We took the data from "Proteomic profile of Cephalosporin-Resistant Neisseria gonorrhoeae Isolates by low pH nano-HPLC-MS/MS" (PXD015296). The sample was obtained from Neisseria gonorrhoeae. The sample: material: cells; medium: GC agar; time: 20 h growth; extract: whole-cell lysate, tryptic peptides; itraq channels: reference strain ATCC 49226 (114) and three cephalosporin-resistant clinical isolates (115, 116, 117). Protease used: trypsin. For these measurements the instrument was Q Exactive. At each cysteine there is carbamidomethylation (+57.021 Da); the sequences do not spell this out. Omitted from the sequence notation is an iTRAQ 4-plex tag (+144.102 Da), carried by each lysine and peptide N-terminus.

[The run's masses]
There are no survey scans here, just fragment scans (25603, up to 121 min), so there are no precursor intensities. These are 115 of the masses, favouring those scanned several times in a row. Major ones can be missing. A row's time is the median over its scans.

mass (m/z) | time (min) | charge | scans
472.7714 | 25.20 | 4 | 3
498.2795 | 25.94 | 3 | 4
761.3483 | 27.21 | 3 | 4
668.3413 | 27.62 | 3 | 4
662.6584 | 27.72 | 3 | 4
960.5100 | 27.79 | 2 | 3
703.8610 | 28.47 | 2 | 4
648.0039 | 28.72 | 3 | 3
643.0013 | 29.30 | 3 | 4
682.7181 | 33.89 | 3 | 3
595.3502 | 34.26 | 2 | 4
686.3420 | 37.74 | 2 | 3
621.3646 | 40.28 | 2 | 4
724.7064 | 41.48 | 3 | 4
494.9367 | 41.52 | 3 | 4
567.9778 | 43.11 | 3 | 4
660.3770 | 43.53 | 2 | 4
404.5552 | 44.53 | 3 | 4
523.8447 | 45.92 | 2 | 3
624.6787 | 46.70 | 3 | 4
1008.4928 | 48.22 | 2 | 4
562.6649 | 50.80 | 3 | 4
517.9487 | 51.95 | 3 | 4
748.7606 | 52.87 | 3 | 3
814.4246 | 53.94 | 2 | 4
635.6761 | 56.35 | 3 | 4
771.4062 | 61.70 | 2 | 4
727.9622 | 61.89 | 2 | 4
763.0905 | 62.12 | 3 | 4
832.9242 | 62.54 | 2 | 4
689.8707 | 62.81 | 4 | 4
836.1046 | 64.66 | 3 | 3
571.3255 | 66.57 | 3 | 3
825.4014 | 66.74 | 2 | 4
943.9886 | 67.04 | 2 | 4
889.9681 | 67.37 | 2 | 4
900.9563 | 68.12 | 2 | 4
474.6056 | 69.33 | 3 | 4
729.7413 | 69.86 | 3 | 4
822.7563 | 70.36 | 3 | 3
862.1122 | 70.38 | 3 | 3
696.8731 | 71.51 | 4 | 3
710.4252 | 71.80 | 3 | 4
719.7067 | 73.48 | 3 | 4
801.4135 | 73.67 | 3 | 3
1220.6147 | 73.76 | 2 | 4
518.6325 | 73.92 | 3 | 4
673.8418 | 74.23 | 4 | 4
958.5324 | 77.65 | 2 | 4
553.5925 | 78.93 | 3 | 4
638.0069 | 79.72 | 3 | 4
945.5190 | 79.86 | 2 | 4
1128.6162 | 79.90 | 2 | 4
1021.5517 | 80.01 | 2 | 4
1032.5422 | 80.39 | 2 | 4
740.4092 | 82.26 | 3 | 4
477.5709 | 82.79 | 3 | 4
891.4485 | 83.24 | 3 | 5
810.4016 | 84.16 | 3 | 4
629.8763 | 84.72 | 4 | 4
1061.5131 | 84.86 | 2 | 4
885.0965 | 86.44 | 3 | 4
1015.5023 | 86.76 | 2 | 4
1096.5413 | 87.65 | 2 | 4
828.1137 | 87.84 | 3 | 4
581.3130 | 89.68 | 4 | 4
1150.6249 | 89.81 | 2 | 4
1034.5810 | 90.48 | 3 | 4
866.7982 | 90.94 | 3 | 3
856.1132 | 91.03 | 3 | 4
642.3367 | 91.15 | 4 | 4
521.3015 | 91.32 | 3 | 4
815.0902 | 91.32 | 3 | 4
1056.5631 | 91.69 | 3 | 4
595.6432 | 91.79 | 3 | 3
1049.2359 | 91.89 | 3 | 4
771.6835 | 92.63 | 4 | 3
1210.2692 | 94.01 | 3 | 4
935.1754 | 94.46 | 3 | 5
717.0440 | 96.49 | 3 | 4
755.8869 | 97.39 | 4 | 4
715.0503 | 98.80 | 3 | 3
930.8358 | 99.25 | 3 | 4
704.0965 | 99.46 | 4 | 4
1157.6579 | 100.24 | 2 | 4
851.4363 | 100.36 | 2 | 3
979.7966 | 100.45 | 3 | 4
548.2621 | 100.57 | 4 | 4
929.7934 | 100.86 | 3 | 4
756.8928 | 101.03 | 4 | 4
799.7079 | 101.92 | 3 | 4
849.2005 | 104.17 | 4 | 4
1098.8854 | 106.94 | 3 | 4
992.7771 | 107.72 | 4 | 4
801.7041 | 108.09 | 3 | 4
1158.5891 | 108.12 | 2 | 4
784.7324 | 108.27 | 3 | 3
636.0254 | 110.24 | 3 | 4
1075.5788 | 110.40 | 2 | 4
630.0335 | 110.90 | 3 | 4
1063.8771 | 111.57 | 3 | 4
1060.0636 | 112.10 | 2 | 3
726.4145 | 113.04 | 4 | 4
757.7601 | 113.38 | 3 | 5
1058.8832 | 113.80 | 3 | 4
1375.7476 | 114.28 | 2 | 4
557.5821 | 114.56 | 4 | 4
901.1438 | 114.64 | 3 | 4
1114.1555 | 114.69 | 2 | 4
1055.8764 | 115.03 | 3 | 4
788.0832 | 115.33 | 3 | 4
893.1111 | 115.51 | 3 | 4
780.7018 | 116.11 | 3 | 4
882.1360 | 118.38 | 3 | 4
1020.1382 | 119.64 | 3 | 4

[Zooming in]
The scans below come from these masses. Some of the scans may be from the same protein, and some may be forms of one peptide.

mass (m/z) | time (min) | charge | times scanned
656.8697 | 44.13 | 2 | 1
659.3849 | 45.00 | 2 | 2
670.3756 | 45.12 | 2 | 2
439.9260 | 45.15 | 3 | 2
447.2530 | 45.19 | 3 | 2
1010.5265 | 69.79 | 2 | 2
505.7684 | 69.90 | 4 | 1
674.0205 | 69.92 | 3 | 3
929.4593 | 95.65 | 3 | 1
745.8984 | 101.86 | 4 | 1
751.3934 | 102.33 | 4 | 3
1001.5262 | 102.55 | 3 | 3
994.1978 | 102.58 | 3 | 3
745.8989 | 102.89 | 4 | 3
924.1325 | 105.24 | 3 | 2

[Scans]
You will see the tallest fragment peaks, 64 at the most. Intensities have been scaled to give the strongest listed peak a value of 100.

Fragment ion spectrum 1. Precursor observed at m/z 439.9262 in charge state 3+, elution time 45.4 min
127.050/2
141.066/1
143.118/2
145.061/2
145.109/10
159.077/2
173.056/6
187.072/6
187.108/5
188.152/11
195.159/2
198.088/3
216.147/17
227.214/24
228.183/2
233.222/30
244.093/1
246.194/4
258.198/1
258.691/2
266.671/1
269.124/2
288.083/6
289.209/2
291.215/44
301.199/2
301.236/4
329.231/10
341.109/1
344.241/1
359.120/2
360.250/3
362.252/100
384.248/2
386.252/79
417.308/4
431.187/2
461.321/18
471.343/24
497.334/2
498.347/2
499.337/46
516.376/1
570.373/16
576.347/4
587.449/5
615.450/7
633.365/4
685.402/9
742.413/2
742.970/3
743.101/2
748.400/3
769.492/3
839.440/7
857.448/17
Proposed peptide: ALGIADGDVAK, probability 99%
Peak annotations: y1 at 291.215, y2 at 362.252, y3 at 461.321, y4 at 576.347, y5 at 633.365, y6 at 748.400, b1 at 216.147, b2 at 329.231, b3 at 386.252, b4 at 499.337, b5 at 570.373, b6 at 685.402, b8 at 857.448, y2-H2O at 344.241, b8-H2O at 839.440, a1 at 188.152, a2 at 301.236, a4 at 471.343, int DG-CO at 145.061, int AD-CO at 159.077, int DG at 173.056, int AD at 187.072, int ADG at 244.093, int DGD at 288.083, int ADGD at 359.120, cleaved tag at 145.109

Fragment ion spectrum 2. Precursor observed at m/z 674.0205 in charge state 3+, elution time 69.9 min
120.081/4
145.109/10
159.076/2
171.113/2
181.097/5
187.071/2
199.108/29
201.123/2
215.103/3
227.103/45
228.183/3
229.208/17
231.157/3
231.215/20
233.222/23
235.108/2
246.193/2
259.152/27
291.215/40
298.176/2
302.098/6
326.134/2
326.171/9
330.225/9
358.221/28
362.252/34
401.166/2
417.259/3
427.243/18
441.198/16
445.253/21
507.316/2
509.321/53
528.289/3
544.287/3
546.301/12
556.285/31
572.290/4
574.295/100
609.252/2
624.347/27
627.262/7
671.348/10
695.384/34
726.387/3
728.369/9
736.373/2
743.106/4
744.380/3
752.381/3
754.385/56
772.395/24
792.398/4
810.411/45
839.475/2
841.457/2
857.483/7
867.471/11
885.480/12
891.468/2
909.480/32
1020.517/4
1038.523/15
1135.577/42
Proposed peptide: NVSEPTLPEVDADFAK, probability 99%
Peak annotations: y1 at 291.215, y2 at 362.252, y3 at 509.321, y4 at 624.347, y5 at 695.384, y6 at 810.411, y7 at 909.480, y8 at 1038.523, y9 at 1135.577, b1 at 259.152, b2 at 358.221, b3 at 445.253, b4 at 574.295, b5 at 671.348, b6 at 772.395, b7 at 885.480, y6-H2O at 792.398, y7-H2O at 891.468, y8-H2O at 1020.517, b3-H2O at 427.243, b4-H2O at 556.285, b6-H2O at 754.385, b7-H2O at 867.471, a1 at 231.157, a2 at 330.225, a3 at 417.259, a4 at 546.301, a7 at 857.483, int DA-CO at 159.076, int PT-CO at 171.113, int PT-H2O at 181.097, int DA at 187.071, int PT at 199.108, int VD at 215.103, int EP at 227.103, int DAD at 302.098, int PEV at 326.171, int VDAD at 401.166, int PEVD at 441.198, int PEVDAD at 627.262, imm. F at 120.081, cleaved tag at 145.109

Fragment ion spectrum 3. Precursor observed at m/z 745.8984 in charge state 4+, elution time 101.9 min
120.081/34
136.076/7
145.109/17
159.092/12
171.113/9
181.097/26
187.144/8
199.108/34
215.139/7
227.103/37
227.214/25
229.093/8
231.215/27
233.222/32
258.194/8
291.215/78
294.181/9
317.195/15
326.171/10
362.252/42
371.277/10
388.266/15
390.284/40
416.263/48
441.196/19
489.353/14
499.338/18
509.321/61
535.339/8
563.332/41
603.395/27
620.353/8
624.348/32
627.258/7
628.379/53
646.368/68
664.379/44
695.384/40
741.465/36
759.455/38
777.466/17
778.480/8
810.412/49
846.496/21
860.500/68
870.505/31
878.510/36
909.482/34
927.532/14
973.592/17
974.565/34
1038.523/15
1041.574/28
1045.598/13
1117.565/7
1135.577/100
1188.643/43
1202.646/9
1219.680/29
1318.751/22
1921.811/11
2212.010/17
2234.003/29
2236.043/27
Against scan 2, this peptide measures about 960.52 Da heavier. Shared peaks include scan 2's y2, y3, y4, y5, y6, y7, y8 and y9. Shifted by that mass: scan 2's b1 to 1219.680 (b10 here), b2 to 1318.751 (b11 here).
Proposed peptide: TAVFTITLNNVSEPTLPEVDADFAK, probability 99%
Peak annotations: y1 at 291.215, y2 at 362.252, y3 at 509.321, y4 at 624.348, y5 at 695.384, y6 at 810.412, y7 at 909.482, y8 at 1038.523, y9 at 1135.577, b2 at 317.195, b3 at 416.263, b4 at 563.332, b5 at 664.379, b6 at 777.466, b7 at 878.510, b10 at 1219.680, b11 at 1318.751, y9-H2O at 1117.565, b5-H2O at 646.368, b6-H2O at 759.455, b7-H2O at 860.500, b8-H2O at 973.592, b10-NH3 at 1202.646, a3 at 388.266, a4 at 535.339, int AV at 171.113, int PT-H2O at 181.097, int TI-CO at 187.144, int PT at 199.108, int TI at 215.139, int EP at 227.103, int NN at 229.093, int PEV at 326.171, int PEVD at 441.196, imm. F at 120.081, cleaved tag at 145.109

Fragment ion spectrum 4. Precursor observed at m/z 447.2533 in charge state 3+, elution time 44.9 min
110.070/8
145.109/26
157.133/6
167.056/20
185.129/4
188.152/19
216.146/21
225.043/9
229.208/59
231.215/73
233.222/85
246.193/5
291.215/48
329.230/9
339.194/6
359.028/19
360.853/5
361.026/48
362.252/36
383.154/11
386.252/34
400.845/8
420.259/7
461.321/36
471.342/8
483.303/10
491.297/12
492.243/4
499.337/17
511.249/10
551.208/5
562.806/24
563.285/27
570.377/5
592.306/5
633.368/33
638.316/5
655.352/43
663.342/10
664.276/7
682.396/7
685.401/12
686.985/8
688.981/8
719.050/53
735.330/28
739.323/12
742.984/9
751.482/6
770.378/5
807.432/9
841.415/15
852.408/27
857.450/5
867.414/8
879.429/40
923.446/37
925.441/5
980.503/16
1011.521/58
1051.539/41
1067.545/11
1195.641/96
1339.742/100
Compared with scan 1, this peptide measures about 21.98 Da heavier. Recurring here: that scan's b2, b3, b4, b5, b6, y1, y2 and y3. Shifted by that mass: scan 1's b8 to 879.429, y5 to 655.352, y6 to 770.378.
Proposed peptide: ALGIADGDVAK + a sodium ion in place of a proton (+21.982 Da) (site open), probability 90%
Peak annotations: y1 at 291.215, y2 at 362.252, y3 at 461.321, y5 at 655.352, y6 at 770.378, y7 at 841.415, y9 at 1011.521, y10 2+ at 562.806, b1 at 216.146, b2 at 329.230, b3 at 386.252, b4 at 499.337, b5 at 570.377, b6 at 685.401, b8 at 879.429, a1 at 188.152, a4 at 471.342, p at 1339.742, cleaved tag at 145.109

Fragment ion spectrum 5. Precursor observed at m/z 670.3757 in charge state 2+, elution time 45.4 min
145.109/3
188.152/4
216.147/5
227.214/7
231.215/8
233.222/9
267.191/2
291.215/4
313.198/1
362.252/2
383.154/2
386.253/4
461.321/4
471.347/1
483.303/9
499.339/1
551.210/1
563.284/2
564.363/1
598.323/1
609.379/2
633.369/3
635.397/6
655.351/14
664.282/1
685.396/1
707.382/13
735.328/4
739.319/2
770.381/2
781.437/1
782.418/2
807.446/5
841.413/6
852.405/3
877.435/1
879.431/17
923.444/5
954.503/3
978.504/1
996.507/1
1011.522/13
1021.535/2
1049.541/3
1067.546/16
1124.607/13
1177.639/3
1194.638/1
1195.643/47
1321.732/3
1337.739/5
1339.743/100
The same neutral mass as scan 4, at another charge and at about the same time. A modification may sit on another residue here, which would move the fragments between the two sites. The peaks in common include that scan's b4, b8, y1, y2, y3, y6, y7 and y9.
Proposed peptide: ALGIADGDVAK + a sodium ion in place of a proton (+21.982 Da) (site open), probability 90%
Peak annotations: y1 at 291.215, y2 at 362.252, y3 at 461.321, y5 at 633.369, y6 at 770.381, y7 at 841.413, y8 at 954.503, y9 at 1011.522, y10 at 1124.607, b1 at 216.147, b3 at 386.253, b4 at 499.339, b6 at 707.382, b8 at 879.431, b9 at 978.504, b10 at 1049.541, a1 at 188.152, a10 at 1021.535, p at 1339.743, cleaved tag at 145.109

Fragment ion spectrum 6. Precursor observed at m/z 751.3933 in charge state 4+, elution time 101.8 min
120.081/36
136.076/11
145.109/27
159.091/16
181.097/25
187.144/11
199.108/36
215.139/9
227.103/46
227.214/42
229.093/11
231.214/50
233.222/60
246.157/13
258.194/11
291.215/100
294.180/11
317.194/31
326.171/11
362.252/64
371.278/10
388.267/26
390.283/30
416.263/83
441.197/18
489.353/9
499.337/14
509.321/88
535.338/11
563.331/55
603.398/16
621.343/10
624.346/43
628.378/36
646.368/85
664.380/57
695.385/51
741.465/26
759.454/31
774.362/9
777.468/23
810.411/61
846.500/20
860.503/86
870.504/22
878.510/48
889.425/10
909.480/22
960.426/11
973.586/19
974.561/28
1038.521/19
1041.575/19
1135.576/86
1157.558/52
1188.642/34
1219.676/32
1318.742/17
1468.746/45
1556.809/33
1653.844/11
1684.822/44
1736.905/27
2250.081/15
Relative to scan 3, this peptide measures about 21.98 Da heavier. The peaks in common include that scan's y2, y3, y4, y5, y6, y7, y8 and y9.
Proposed peptide: TAVFTITLNNVSEPTLPEVDADFAK, carrying a sodium ion in place of a proton (+21.982 Da) at an undetermined site, probability 90%
Peak annotations: y1 at 291.215, y2 at 362.252, y3 at 509.321, y4 at 624.346, y5 at 695.385, y6 at 810.411, y7 at 909.480, y8 at 1038.521, y9 at 1135.576, y14 at 1684.822, b1 at 246.157, b2 at 317.194, b3 at 416.263, b4 at 563.331, b5 at 664.380, b6 at 777.468, b7 at 878.510, b10 at 1219.676, b11 at 1318.742, b13 at 1556.809, b14 at 1653.844, b5-H2O at 646.368, b6-H2O at 759.454, b7-H2O at 860.503, b8-H2O at 973.586, b15-H2O at 1736.905, a3 at 388.267, a4 at 535.338, int PT-H2O at 181.097, int TI-CO at 187.144, int PT at 199.108, int TI at 215.139, int PE at 227.103, int NN at 229.093, int PEV at 326.171, int PEVD at 441.197, imm. F at 120.081, cleaved tag at 145.109

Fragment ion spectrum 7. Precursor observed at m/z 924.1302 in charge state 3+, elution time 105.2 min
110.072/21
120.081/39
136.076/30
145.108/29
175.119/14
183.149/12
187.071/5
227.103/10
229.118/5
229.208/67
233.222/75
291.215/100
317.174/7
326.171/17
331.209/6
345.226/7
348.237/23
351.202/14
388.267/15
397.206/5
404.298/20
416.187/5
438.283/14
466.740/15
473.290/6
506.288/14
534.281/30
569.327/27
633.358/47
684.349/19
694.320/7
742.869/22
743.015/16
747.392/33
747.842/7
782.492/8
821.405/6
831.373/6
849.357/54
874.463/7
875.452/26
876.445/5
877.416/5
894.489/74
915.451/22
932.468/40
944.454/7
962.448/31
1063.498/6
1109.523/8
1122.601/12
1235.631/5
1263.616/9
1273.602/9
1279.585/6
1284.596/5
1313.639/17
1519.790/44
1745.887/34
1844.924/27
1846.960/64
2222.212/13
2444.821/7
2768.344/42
Proposed peptide: QNFVNQGMTDAANLDLPLDMFK, probability 99%
Peak annotations: y1 at 291.215, y2 at 438.283, y3 at 569.327, y4 at 684.349, y6 at 894.489, y8 at 1122.601, b3 at 534.281, b5 at 747.392, b6 at 875.452, b7 at 932.468, b10 at 1279.585, b7-NH3 at 915.451, a3 at 506.288, int DLP at 326.171, imm. F at 120.081, cleaved tag at 145.108

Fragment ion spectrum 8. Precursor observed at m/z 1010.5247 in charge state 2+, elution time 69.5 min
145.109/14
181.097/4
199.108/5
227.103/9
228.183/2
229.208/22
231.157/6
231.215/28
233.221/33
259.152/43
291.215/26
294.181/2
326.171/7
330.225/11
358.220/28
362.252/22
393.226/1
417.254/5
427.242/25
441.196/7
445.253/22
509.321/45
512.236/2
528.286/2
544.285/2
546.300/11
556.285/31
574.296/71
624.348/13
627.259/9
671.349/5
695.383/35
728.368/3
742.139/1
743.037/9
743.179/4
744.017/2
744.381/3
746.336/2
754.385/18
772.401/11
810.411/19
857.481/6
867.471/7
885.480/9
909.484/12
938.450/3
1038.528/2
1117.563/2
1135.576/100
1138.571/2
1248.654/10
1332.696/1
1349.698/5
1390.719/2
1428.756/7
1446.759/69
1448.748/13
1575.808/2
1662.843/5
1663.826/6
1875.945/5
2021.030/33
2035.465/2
Same neutral mass as scan 2, in a different charge state and at about the same time. Shared peaks include that scan's y2, y3, y4, y5, y6, y7, y8 and y9.
Proposed peptide: NVSEPTLPEVDADFAK, probability 99%
Peak annotations: y1 at 291.215, y2 at 362.252, y3 at 509.321, y4 at 624.348, y5 at 695.383, y6 at 810.411, y7 at 909.484, y8 at 1038.528, y9 at 1135.576, y10 at 1248.654, y11 at 1349.698, y12 at 1446.759, y13 at 1575.808, y14 at 1662.843, b1 at 259.152, b2 at 358.220, b3 at 445.253, b4 at 574.296, b5 at 671.349, b6 at 772.401, b7 at 885.480, y9-H2O at 1117.563, y12-H2O at 1428.756, b3-H2O at 427.242, b4-H2O at 556.285, b6-H2O at 754.385, b7-H2O at 867.471, a1 at 231.157, a2 at 330.225, a3 at 417.254, a4 at 546.300, a7 at 857.481, int PT-H2O at 181.097, int PT at 199.108, int EP at 227.103, int PEV at 326.171, int PEVD at 441.196, int PEVDA at 512.236, int PEVDAD at 627.259, cleaved tag at 145.109

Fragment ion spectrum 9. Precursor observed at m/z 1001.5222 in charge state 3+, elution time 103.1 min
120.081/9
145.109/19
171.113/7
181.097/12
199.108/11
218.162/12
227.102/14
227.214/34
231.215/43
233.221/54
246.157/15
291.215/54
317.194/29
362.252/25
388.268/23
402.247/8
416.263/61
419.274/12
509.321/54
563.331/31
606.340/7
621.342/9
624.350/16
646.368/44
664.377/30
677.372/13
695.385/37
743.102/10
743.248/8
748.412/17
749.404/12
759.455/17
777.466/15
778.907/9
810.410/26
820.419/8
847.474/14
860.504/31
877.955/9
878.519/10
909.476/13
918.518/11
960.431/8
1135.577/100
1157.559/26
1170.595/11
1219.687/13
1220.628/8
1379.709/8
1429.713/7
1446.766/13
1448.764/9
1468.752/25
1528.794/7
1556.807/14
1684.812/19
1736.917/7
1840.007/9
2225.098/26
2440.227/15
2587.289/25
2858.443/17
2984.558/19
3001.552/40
The same neutral mass as scan 6, in a different charge state. Recurring here: scan 6's y2, y3, y4, y5, y6, y7, y9 and y14.
Proposed peptide: TAVFTITLNNVSEPTLPEVDADFAK with a sodium ion in place of a proton (+21.982 Da); the site is not settled, probability 90%
Peak annotations: y1 at 291.215, y2 at 362.252, y3 at 509.321, y4 at 624.350, y5 at 695.385, y6 at 810.410, y7 at 909.476, y9 at 1135.577, y12 at 1446.766, y14 at 1684.812, y21 at 2440.227, y21 2+ at 1220.628, y22 at 2587.289, b1 at 246.157, b2 at 317.194, b3 at 416.263, b4 at 563.331, b5 at 664.377, b6 at 777.466, b7 at 878.519, b10 at 1219.687, b13 at 1556.807, y4-H2O at 606.340, y5-H2O at 677.372, y12-NH3 at 1429.713, b5-H2O at 646.368, b6-H2O at 759.455, b7-H2O at 860.504, b15-H2O at 1736.917, a1 at 218.162, a3 at 388.268, int AV at 171.113, int PT-H2O at 181.097, int PT at 199.108, int PE at 227.102, imm. F at 120.081, cleaved tag at 145.109

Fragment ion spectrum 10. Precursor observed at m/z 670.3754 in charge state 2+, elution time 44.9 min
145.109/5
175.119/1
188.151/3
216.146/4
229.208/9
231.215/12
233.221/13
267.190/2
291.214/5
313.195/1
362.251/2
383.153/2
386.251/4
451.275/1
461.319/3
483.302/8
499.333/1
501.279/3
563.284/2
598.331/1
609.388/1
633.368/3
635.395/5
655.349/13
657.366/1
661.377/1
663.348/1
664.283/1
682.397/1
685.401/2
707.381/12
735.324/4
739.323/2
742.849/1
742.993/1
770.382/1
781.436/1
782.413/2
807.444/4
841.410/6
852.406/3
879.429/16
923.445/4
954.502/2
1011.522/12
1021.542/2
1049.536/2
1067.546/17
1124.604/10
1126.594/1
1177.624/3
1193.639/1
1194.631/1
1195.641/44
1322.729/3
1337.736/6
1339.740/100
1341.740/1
Same precursor as scan 5. The peaks in common include scan 5's y2, y3, y5, y6, y7, y8, y9 and y10.
Proposed peptide: ALGIADGDVAK with a sodium ion in place of a proton (+21.982 Da); the site is not settled, probability 90%
Peak annotations: y1 at 291.214, y2 at 362.251, y3 at 461.319, y5 at 633.368, y6 at 770.382, y7 at 841.410, y8 at 954.502, y9 at 1011.522, y10 at 1124.604, b1 at 216.146, b3 at 386.251, b4 at 499.333, b6 at 707.381, b8 at 879.429, b10 at 1049.536, a1 at 188.151, a10 at 1021.542, p at 1339.740, cleaved tag at 145.109

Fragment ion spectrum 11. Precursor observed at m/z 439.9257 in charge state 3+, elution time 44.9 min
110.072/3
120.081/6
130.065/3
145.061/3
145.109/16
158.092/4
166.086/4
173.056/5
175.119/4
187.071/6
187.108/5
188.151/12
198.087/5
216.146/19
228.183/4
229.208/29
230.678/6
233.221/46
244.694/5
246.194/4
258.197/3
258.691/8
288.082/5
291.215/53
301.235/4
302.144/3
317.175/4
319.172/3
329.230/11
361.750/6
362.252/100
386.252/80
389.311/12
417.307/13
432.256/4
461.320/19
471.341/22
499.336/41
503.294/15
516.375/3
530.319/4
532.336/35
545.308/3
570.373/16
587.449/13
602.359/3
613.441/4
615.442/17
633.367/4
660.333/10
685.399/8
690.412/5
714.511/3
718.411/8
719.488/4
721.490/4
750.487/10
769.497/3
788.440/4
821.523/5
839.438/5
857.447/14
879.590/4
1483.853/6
Same precursor as scan 1. Shared peaks include that scan's b4, b5, b6, b8, y1, y2, y3 and y5.
Proposed peptide: ALGIADGDVAK, probability 99%
Peak annotations: y1 at 291.215, y2 at 362.252, y3 at 461.320, y5 at 633.367, b1 at 216.146, b2 at 329.230, b3 at 386.252, b4 at 499.336, b5 at 570.373, b6 at 685.399, b8 at 857.447, b8-H2O at 839.438, a1 at 188.151, a2 at 301.235, a4 at 471.341, int DG-CO at 145.061, int DG at 173.056, int AD at 187.071, int DGD at 288.082, cleaved tag at 145.109
Likely co-fragmented peptide: KDWVALSGR [z=3] - y1 at 175.119, y3 at 319.172, y4 at 432.256, y5 at 503.294, b2 at 532.336, y6 at 602.359, b3 at 718.411, y7 at 788.440

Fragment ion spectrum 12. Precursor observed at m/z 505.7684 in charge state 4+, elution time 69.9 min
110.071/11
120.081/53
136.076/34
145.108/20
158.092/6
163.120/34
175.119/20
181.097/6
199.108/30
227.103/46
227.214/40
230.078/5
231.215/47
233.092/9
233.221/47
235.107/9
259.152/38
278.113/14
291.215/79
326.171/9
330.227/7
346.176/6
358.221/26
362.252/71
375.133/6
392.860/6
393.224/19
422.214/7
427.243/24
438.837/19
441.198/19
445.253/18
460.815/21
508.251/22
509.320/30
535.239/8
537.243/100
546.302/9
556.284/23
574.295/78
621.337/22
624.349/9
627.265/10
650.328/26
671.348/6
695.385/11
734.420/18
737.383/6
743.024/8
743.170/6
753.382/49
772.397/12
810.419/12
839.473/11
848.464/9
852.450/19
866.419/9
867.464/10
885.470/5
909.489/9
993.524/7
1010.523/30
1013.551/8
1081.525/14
The same neutral mass as scan 2, at another charge and at about the same time. The peaks in common include scan 2's b6, y1, y2, y3, y4, y5, y6 and y7.
Proposed peptide: NVSEPTLPEVDADFAK, probability 99%
Peak annotations: y1 at 291.215, y2 at 362.252, y3 at 509.320, y4 at 624.349, y5 at 695.385, y6 at 810.419, y7 at 909.489, b1 at 259.152, b2 at 358.221, b3 at 445.253, b4 at 574.295, b5 at 671.348, b6 at 772.397, b3-H2O at 427.243, b4-H2O at 556.284, b7-H2O at 867.464, a2 at 330.227, a4 at 546.302, p 2+ at 1010.523, int PEV at 326.171, int PEVD at 441.198, int PEVDAD at 627.265, imm. F at 120.081, cleaved tag at 145.108

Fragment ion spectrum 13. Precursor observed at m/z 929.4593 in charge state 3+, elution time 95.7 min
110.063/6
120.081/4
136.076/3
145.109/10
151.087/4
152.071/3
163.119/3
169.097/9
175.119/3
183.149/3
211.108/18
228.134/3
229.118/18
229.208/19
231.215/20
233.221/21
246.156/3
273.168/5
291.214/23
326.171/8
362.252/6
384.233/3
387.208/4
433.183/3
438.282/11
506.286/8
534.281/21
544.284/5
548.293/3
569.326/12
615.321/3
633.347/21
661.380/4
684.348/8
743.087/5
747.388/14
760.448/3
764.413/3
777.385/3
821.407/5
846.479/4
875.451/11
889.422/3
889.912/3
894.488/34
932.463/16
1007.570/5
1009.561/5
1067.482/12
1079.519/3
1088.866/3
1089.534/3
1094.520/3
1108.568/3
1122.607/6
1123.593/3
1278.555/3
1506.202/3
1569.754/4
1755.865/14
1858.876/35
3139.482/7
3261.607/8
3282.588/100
Relative to scan 7, this peptide measures about 15.99 Da heavier. Shared peaks include that scan's b6, b7, y1, y2, y3, y4, y6 and y8.
Proposed peptide: QNFVNQGM(+15.99)TDAANLDLPLDMFK, probability 99%
Peak annotations: y1 at 291.214, y2 at 438.282, y3 at 569.326, y4 at 684.348, y6 at 894.488, y7 at 1007.570, y8 at 1122.607, b1 at 273.168, b2 at 387.208, b3 at 534.281, b4 at 633.347, b5 at 747.388, b6 at 875.451, b7 at 932.463, b8 at 1079.519, b10-NH3 at 1278.555, a3 at 506.286, int DLP at 326.171, imm. F at 120.081, cleaved tag at 145.109

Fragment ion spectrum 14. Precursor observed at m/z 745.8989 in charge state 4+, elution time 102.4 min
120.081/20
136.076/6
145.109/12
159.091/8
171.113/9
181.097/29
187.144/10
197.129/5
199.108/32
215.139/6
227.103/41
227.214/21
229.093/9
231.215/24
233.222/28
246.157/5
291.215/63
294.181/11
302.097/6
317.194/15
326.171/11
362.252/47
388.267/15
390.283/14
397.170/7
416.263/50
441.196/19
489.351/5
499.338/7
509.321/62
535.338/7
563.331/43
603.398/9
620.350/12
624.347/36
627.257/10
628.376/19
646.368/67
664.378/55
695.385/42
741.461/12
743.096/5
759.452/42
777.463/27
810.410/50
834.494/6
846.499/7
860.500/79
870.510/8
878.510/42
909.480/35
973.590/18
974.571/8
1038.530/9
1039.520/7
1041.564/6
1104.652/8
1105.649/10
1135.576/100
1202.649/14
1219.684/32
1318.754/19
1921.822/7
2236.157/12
The same precursor as scan 3. The peaks in common include that scan's y2, y3, y4, y5, y6, y7, y8 and y9.
Proposed peptide: TAVFTITLNNVSEPTLPEVDADFAK, probability 99%
Peak annotations: y1 at 291.215, y2 at 362.252, y3 at 509.321, y4 at 624.347, y5 at 695.385, y6 at 810.410, y7 at 909.480, y8 at 1038.530, y9 at 1135.576, b1 at 246.157, b2 at 317.194, b3 at 416.263, b4 at 563.331, b5 at 664.378, b6 at 777.463, b7 at 878.510, b10 at 1219.684, b11 at 1318.754, b5-H2O at 646.368, b6-H2O at 759.452, b7-H2O at 860.500, b8-H2O at 973.590, b10-NH3 at 1202.649, a3 at 388.267, a4 at 535.338, int AV at 171.113, int PT-H2O at 181.097, int TI-CO at 187.144, int TI-H2O at 197.129, int PT at 199.108, int TI at 215.139, int EP at 227.103, int NN at 229.093, int DAD at 302.097, int PEV at 326.171, int PEVD at 441.196, imm. F at 120.081, cleaved tag at 145.109

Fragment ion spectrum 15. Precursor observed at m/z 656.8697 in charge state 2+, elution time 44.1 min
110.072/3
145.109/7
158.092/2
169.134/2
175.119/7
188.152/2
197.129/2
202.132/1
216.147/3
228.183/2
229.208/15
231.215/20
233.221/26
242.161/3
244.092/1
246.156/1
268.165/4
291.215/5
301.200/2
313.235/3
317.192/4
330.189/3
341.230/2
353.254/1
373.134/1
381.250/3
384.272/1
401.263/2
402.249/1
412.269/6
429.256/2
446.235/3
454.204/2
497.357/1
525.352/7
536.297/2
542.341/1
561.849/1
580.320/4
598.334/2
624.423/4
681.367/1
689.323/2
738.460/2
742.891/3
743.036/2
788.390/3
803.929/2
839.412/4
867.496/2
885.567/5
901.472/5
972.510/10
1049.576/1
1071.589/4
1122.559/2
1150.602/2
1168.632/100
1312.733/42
Proposed peptide: PVALVNEEAAR, probability 99%
Peak annotations: y1 at 175.119, y2 at 246.156, y3 at 317.192, y4 at 446.235, y6 at 689.323, y7 at 788.390, y8 at 901.472, y9 at 972.510, y10 at 1071.589, y10 2+ at 536.297, b1 at 242.161, b2 at 341.230, b3 at 412.269, b4 at 525.352, b5 at 624.423, b6 at 738.460, b7 at 867.496, y1-NH3 at 158.092, b9-H2O at 1049.576, a2 at 313.235, a3 at 384.272, a4 at 497.357, p at 1312.733, int NEE at 373.134, cleaved tag at 145.109

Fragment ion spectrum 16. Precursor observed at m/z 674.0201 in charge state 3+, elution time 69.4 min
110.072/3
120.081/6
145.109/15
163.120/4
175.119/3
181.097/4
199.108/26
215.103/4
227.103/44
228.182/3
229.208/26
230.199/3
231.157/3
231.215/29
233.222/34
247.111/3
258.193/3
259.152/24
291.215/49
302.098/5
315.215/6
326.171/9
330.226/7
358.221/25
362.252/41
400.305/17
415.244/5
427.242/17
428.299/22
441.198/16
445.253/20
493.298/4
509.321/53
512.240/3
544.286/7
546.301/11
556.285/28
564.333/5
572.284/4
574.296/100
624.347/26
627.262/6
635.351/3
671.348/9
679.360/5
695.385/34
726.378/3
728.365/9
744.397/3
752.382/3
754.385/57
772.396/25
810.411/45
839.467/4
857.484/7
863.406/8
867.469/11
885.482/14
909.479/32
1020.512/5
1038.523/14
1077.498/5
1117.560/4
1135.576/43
The same precursor as scan 2. The peaks in common include that scan's y2, y3, y4, y5, y6, y7, y8 and y9.
Proposed peptide: NVSEPTLPEVDADFAK, probability 99%
Peak annotations: y1 at 291.215, y2 at 362.252, y3 at 509.321, y4 at 624.347, y5 at 695.385, y6 at 810.411, y7 at 909.479, y8 at 1038.523, y9 at 1135.576, b1 at 259.152, b2 at 358.221, b3 at 445.253, b4 at 574.296, b5 at 671.348, b6 at 772.396, b7 at 885.482, y8-H2O at 1020.512, y9-H2O at 1117.560, b3-H2O at 427.242, b4-H2O at 556.285, b6-H2O at 754.385, b7-H2O at 867.469, a1 at 231.157, a2 at 330.226, a4 at 546.301, a6 at 744.397, a7 at 857.484, int PT-H2O at 181.097, int PT at 199.108, int VD at 215.103, int EP at 227.103, int DAD at 302.098, int PEV at 326.171, int PEVD at 441.198, int PEVDAD at 627.262, imm. F at 120.081, cleaved tag at 145.109

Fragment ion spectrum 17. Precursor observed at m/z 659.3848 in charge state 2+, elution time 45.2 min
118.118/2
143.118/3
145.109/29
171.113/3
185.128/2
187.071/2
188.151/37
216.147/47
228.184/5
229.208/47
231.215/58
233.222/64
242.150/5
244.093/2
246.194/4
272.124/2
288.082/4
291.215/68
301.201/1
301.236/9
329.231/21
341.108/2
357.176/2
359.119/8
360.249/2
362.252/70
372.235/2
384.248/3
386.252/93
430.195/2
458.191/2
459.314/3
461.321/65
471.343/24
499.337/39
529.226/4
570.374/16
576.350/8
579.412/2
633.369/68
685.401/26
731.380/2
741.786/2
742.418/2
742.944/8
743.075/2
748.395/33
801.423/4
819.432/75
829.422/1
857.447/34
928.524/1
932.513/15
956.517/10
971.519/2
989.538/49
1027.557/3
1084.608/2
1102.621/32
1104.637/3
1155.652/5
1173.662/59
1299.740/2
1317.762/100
Same neutral mass as scan 11, at another charge and at about the same time. Shared peaks include scan 11's b4, b5, b6, b8, y1, y2, y3 and y5.
Proposed peptide: ALGIADGDVAK, probability 99%
Peak annotations: y1 at 291.215, y2 at 362.252, y3 at 461.321, y4 at 576.350, y5 at 633.369, y6 at 748.395, y7 at 819.432, y8 at 932.513, y9 at 989.538, y10 at 1102.621, b1 at 216.147, b2 at 329.231, b3 at 386.252, b4 at 499.337, b5 at 570.374, b6 at 685.401, b7 at 742.418, b8 at 857.447, b9 at 956.517, b10 at 1027.557, y7-H2O at 801.423, y10-H2O at 1084.608, a1 at 188.151, a2 at 301.236, a4 at 471.343, a9 at 928.524, p at 1317.762, int LG-CO at 143.118, int LG at 171.113, int IA at 185.128, int AD at 187.071, int GIA at 242.150, int ADG at 244.093, int GDV at 272.124, int DGD at 288.082, int GIAD at 357.176, int ADGD at 359.119, cleaved tag at 145.109

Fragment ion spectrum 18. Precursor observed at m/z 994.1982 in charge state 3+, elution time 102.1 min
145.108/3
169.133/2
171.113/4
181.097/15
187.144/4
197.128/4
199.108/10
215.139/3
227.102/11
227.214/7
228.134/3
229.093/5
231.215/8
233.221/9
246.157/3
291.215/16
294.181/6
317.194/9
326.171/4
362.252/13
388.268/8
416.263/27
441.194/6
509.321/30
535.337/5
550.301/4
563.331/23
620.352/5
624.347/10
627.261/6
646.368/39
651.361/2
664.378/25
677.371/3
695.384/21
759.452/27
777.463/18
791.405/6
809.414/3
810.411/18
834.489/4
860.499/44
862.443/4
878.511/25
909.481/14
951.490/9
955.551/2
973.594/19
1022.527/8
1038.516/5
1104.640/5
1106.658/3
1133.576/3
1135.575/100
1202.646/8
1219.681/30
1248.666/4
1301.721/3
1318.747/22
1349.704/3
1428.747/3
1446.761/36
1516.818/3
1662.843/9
The same neutral mass as scan 14, at another charge and at about the same time. Shared peaks include that scan's y2, y3, y4, y5, y6, y7, y8 and y9.
Proposed peptide: TAVFTITLNNVSEPTLPEVDADFAK, probability 99%
Peak annotations: y1 at 291.215, y2 at 362.252, y3 at 509.321, y4 at 624.347, y5 at 695.384, y6 at 810.411, y7 at 909.481, y8 at 1038.516, y9 at 1135.575, y10 at 1248.666, y11 at 1349.704, y12 at 1446.761, y14 at 1662.843, b1 at 246.157, b2 at 317.194, b3 at 416.263, b4 at 563.331, b5 at 664.378, b6 at 777.463, b7 at 878.511, b10 at 1219.681, b11 at 1318.747, y5-H2O at 677.371, y12-H2O at 1428.747, b5-H2O at 646.368, b6-H2O at 759.452, b7-H2O at 860.499, b10-NH3 at 1202.646, b11-NH3 at 1301.721, b13-H2O at 1516.818, a3 at 388.268, a4 at 535.337, int AV at 171.113, int PT-H2O at 181.097, int TI-CO at 187.144, int TI-H2O at 197.128, int PT at 199.108, int TI at 215.139, int EP at 227.102, int LN at 228.134, int NN at 229.093, int PEV at 326.171, int PEVDAD at 627.261, cleaved tag at 145.108

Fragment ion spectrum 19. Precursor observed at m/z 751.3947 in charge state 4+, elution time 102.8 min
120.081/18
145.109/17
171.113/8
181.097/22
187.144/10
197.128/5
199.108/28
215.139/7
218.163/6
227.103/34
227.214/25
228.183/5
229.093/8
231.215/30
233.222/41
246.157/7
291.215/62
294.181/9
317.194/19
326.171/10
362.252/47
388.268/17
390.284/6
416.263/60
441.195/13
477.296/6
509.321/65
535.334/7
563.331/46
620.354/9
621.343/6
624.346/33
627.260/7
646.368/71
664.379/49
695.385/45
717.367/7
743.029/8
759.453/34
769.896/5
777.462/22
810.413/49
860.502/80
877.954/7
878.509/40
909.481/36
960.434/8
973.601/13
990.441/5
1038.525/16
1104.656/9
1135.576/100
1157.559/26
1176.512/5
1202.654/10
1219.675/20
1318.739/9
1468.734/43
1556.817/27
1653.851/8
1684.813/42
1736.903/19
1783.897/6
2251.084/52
Same neutral mass as scan 9, at another charge and at about the same time. Recurring here: that scan's y2, y3, y4, y5, y6, y7, y9 and y14.
Proposed peptide: TAVFTITLNNVSEPTLPEVDADFAK plus a sodium ion in place of a proton (+21.982 Da), site not determined, probability 90%
Peak annotations: y1 at 291.215, y2 at 362.252, y3 at 509.321, y4 at 624.346, y5 at 695.385, y6 at 810.413, y7 at 909.481, y8 at 1038.525, y9 at 1135.576, y14 at 1684.813, y15 at 1783.897, b1 at 246.157, b2 at 317.194, b3 at 416.263, b4 at 563.331, b5 at 664.379, b6 at 777.462, b7 at 878.509, b10 at 1219.675, b11 at 1318.739, b13 at 1556.817, b14 at 1653.851, b5-H2O at 646.368, b6-H2O at 759.453, b7-H2O at 860.502, b10-NH3 at 1202.654, b15-H2O at 1736.903, a1 at 218.163, a3 at 388.268, a4 at 535.334, int AV at 171.113, int PT-H2O at 181.097, int TI-CO at 187.144, int TI-H2O at 197.128, int PT at 199.108, int TI at 215.139, int PE at 227.103, int NN at 229.093, int PEV at 326.171, int PEVD at 441.195, int PEVDAD at 627.260, imm. F at 120.081, cleaved tag at 145.109

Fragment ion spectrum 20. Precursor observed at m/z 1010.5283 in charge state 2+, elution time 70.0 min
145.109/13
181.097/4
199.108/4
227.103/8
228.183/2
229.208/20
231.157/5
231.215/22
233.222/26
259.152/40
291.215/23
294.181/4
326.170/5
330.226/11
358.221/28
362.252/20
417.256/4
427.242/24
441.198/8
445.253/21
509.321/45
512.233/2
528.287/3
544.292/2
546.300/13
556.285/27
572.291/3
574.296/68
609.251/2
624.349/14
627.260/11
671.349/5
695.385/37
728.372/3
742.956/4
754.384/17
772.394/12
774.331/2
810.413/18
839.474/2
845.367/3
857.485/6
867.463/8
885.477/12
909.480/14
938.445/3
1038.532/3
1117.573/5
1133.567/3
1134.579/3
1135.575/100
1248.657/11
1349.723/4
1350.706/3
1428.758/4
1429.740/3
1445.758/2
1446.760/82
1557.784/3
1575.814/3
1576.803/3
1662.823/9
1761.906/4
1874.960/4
Same neutral mass as scan 2, at another charge and at about the same time. Recurring here: scan 2's y2, y3, y4, y5, y6, y7, y8 and y9.
Proposed peptide: NVSEPTLPEVDADFAK, probability 99%
Peak annotations: y1 at 291.215, y2 at 362.252, y3 at 509.321, y4 at 624.349, y5 at 695.385, y6 at 810.413, y7 at 909.480, y8 at 1038.532, y9 at 1135.575, y10 at 1248.657, y12 at 1446.760, y13 at 1575.814, y14 at 1662.823, y15 at 1761.906, b1 at 259.152, b2 at 358.221, b3 at 445.253, b4 at 574.296, b5 at 671.349, b6 at 772.394, b7 at 885.477, y9-H2O at 1117.573, y12-H2O at 1428.758, y12-NH3 at 1429.740, y13-H2O at 1557.784, b3-H2O at 427.242, b4-H2O at 556.285, b6-H2O at 754.384, b7-H2O at 867.463, a1 at 231.157, a2 at 330.226, a3 at 417.256, a4 at 546.300, a7 at 857.485, int PT-H2O at 181.097, int PT at 199.108, int EP at 227.103, int PEV at 326.170, int PEVD at 441.198, int PEVDA at 512.233, int PEVDAD at 627.260, cleaved tag at 145.109

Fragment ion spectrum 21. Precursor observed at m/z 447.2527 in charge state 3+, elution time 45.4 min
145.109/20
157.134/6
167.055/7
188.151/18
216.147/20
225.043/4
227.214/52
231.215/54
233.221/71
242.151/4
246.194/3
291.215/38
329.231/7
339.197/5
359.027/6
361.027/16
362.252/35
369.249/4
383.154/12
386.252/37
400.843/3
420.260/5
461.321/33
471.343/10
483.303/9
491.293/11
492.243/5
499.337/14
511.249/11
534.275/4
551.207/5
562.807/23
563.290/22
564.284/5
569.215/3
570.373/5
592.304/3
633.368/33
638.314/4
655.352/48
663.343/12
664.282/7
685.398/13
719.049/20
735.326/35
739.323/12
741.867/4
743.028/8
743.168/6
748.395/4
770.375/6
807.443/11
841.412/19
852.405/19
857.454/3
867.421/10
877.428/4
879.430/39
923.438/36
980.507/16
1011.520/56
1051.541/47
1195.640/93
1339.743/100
Same neutral mass and time as scan 5, whose b4, b8, y2, y3, y5, y6, y7 and y9 recur. So this is probably the same peptide, although on its own this scan gives no match.
Proposed peptide: no peptide assigned

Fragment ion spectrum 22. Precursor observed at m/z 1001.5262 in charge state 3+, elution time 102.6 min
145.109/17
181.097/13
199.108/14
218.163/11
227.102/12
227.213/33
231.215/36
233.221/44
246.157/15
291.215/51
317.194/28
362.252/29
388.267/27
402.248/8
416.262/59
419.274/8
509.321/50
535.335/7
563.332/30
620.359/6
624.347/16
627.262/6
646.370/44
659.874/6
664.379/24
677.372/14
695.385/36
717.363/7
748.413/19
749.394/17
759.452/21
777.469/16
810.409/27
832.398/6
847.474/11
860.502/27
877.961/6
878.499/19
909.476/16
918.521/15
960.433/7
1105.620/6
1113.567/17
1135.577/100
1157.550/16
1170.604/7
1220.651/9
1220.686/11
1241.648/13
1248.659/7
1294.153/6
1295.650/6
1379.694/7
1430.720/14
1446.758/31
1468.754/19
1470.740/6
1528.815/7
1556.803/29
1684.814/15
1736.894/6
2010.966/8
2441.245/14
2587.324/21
The same neutral mass as scan 19, in a different charge state and at about the same time. Shared peaks include scan 19's y2, y3, y4, y5, y6, y7, y9 and y14.
Proposed peptide: TAVFTITLNNVSEPTLPEVDADFAK + a sodium ion in place of a proton (+21.982 Da) (site open), probability 90%
Peak annotations: y1 at 291.215, y2 at 362.252, y3 at 509.321, y4 at 624.347, y5 at 695.385, y6 at 810.409, y7 at 909.476, y9 at 1135.577, y10 at 1248.659, y12 at 1446.758, y14 at 1684.814, y22 2+ at 1294.153, b1 at 246.157, b2 at 317.194, b3 at 416.262, b4 at 563.332, b5 at 664.379, b6 at 777.469, b13 at 1556.803, y5-H2O at 677.372, b5-H2O at 646.370, b6-H2O at 759.452, b7-H2O at 860.502, b15-H2O at 1736.894, a1 at 218.163, a3 at 388.267, a4 at 535.335, a13 at 1528.815, int PT-H2O at 181.097, int PT at 199.108, int PE at 227.102, int PEVDAD at 627.262, cleaved tag at 145.109

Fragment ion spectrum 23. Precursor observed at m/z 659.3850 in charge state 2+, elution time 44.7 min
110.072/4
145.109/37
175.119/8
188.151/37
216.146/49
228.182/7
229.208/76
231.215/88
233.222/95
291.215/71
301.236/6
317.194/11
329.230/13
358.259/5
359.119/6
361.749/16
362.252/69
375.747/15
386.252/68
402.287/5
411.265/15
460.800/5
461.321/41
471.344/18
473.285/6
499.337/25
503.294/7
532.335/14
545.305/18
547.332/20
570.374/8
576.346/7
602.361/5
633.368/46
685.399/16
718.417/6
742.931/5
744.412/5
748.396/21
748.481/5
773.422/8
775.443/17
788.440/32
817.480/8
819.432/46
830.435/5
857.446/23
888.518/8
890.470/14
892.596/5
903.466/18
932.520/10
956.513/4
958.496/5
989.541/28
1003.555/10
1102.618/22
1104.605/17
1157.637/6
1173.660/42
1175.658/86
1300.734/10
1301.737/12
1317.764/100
The same neutral mass as scan 11, in a different charge state and at about the same time. Shared peaks include scan 11's b4, b5, b6, b8, y1, y2, y3 and y5.
Proposed peptide: ALGIADGDVAK, probability 99%
Peak annotations: y1 at 291.215, y2 at 362.252, y3 at 461.321, y4 at 576.346, y5 at 633.368, y6 at 748.396, y7 at 819.432, y8 at 932.520, y9 at 989.541, y10 at 1102.618, b1 at 216.146, b2 at 329.230, b3 at 386.252, b4 at 499.337, b5 at 570.374, b6 at 685.399, b8 at 857.446, b9 at 956.513, a1 at 188.151, a2 at 301.236, a3 at 358.259, a4 at 471.344, p at 1317.764, int ADGD at 359.119, cleaved tag at 145.109
Likely co-fragmented peptide: ATLDDLGQAK [z=2] - b2 at 317.194, b4 at 545.305, y4 at 547.332, y6 at 775.443, b7 at 830.435, y7 at 890.470, b8 at 958.496, y8 at 1003.555, y9 at 1104.605

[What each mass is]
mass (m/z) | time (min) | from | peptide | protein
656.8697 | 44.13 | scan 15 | PVALVNEEAAR | tig
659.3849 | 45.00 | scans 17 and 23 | ALGIADGDVAK | tig
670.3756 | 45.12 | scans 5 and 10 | ALGIADGDVAK + a sodium ion in place of a proton (+21.982 Da) (site open) | tig
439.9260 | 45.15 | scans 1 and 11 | ALGIADGDVAK | tig
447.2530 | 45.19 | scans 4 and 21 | ALGIADGDVAK with a sodium ion in place of a proton (+21.982 Da) (unlocalised) | tig
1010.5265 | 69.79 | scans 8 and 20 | NVSEPTLPEVDADFAK | tig
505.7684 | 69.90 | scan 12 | NVSEPTLPEVDADFAK | tig
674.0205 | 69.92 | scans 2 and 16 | NVSEPTLPEVDADFAK | tig
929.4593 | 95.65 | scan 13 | QNFVNQGM(+15.99)TDAANLDLPLDMFK | tig
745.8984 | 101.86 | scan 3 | TAVFTITLNNVSEPTLPEVDADFAK | tig
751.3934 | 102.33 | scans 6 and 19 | TAVFTITLNNVSEPTLPEVDADFAK, carrying a sodium ion in place of a proton (+21.982 Da) at an undetermined site | tig
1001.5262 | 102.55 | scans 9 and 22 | TAVFTITLNNVSEPTLPEVDADFAK and a sodium ion in place of a proton (+21.982 Da), position not fixed by the fragments | tig
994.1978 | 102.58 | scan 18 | TAVFTITLNNVSEPTLPEVDADFAK | tig
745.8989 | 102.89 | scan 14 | TAVFTITLNNVSEPTLPEVDADFAK | tig
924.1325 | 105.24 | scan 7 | QNFVNQGMTDAANLDLPLDMFK | tig

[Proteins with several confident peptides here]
- Scans 1, 2, 3, 4, 5, 6, 7, 8, 9, 10, 11, 12, 13, 14, 15, 16, 17, 18, 19, 20, 22 and 23: 5 peptides of Trigger factor (tig, Q5F915). These scans cover residues 231-266, 304-314 and 321-342 of its 436 residues.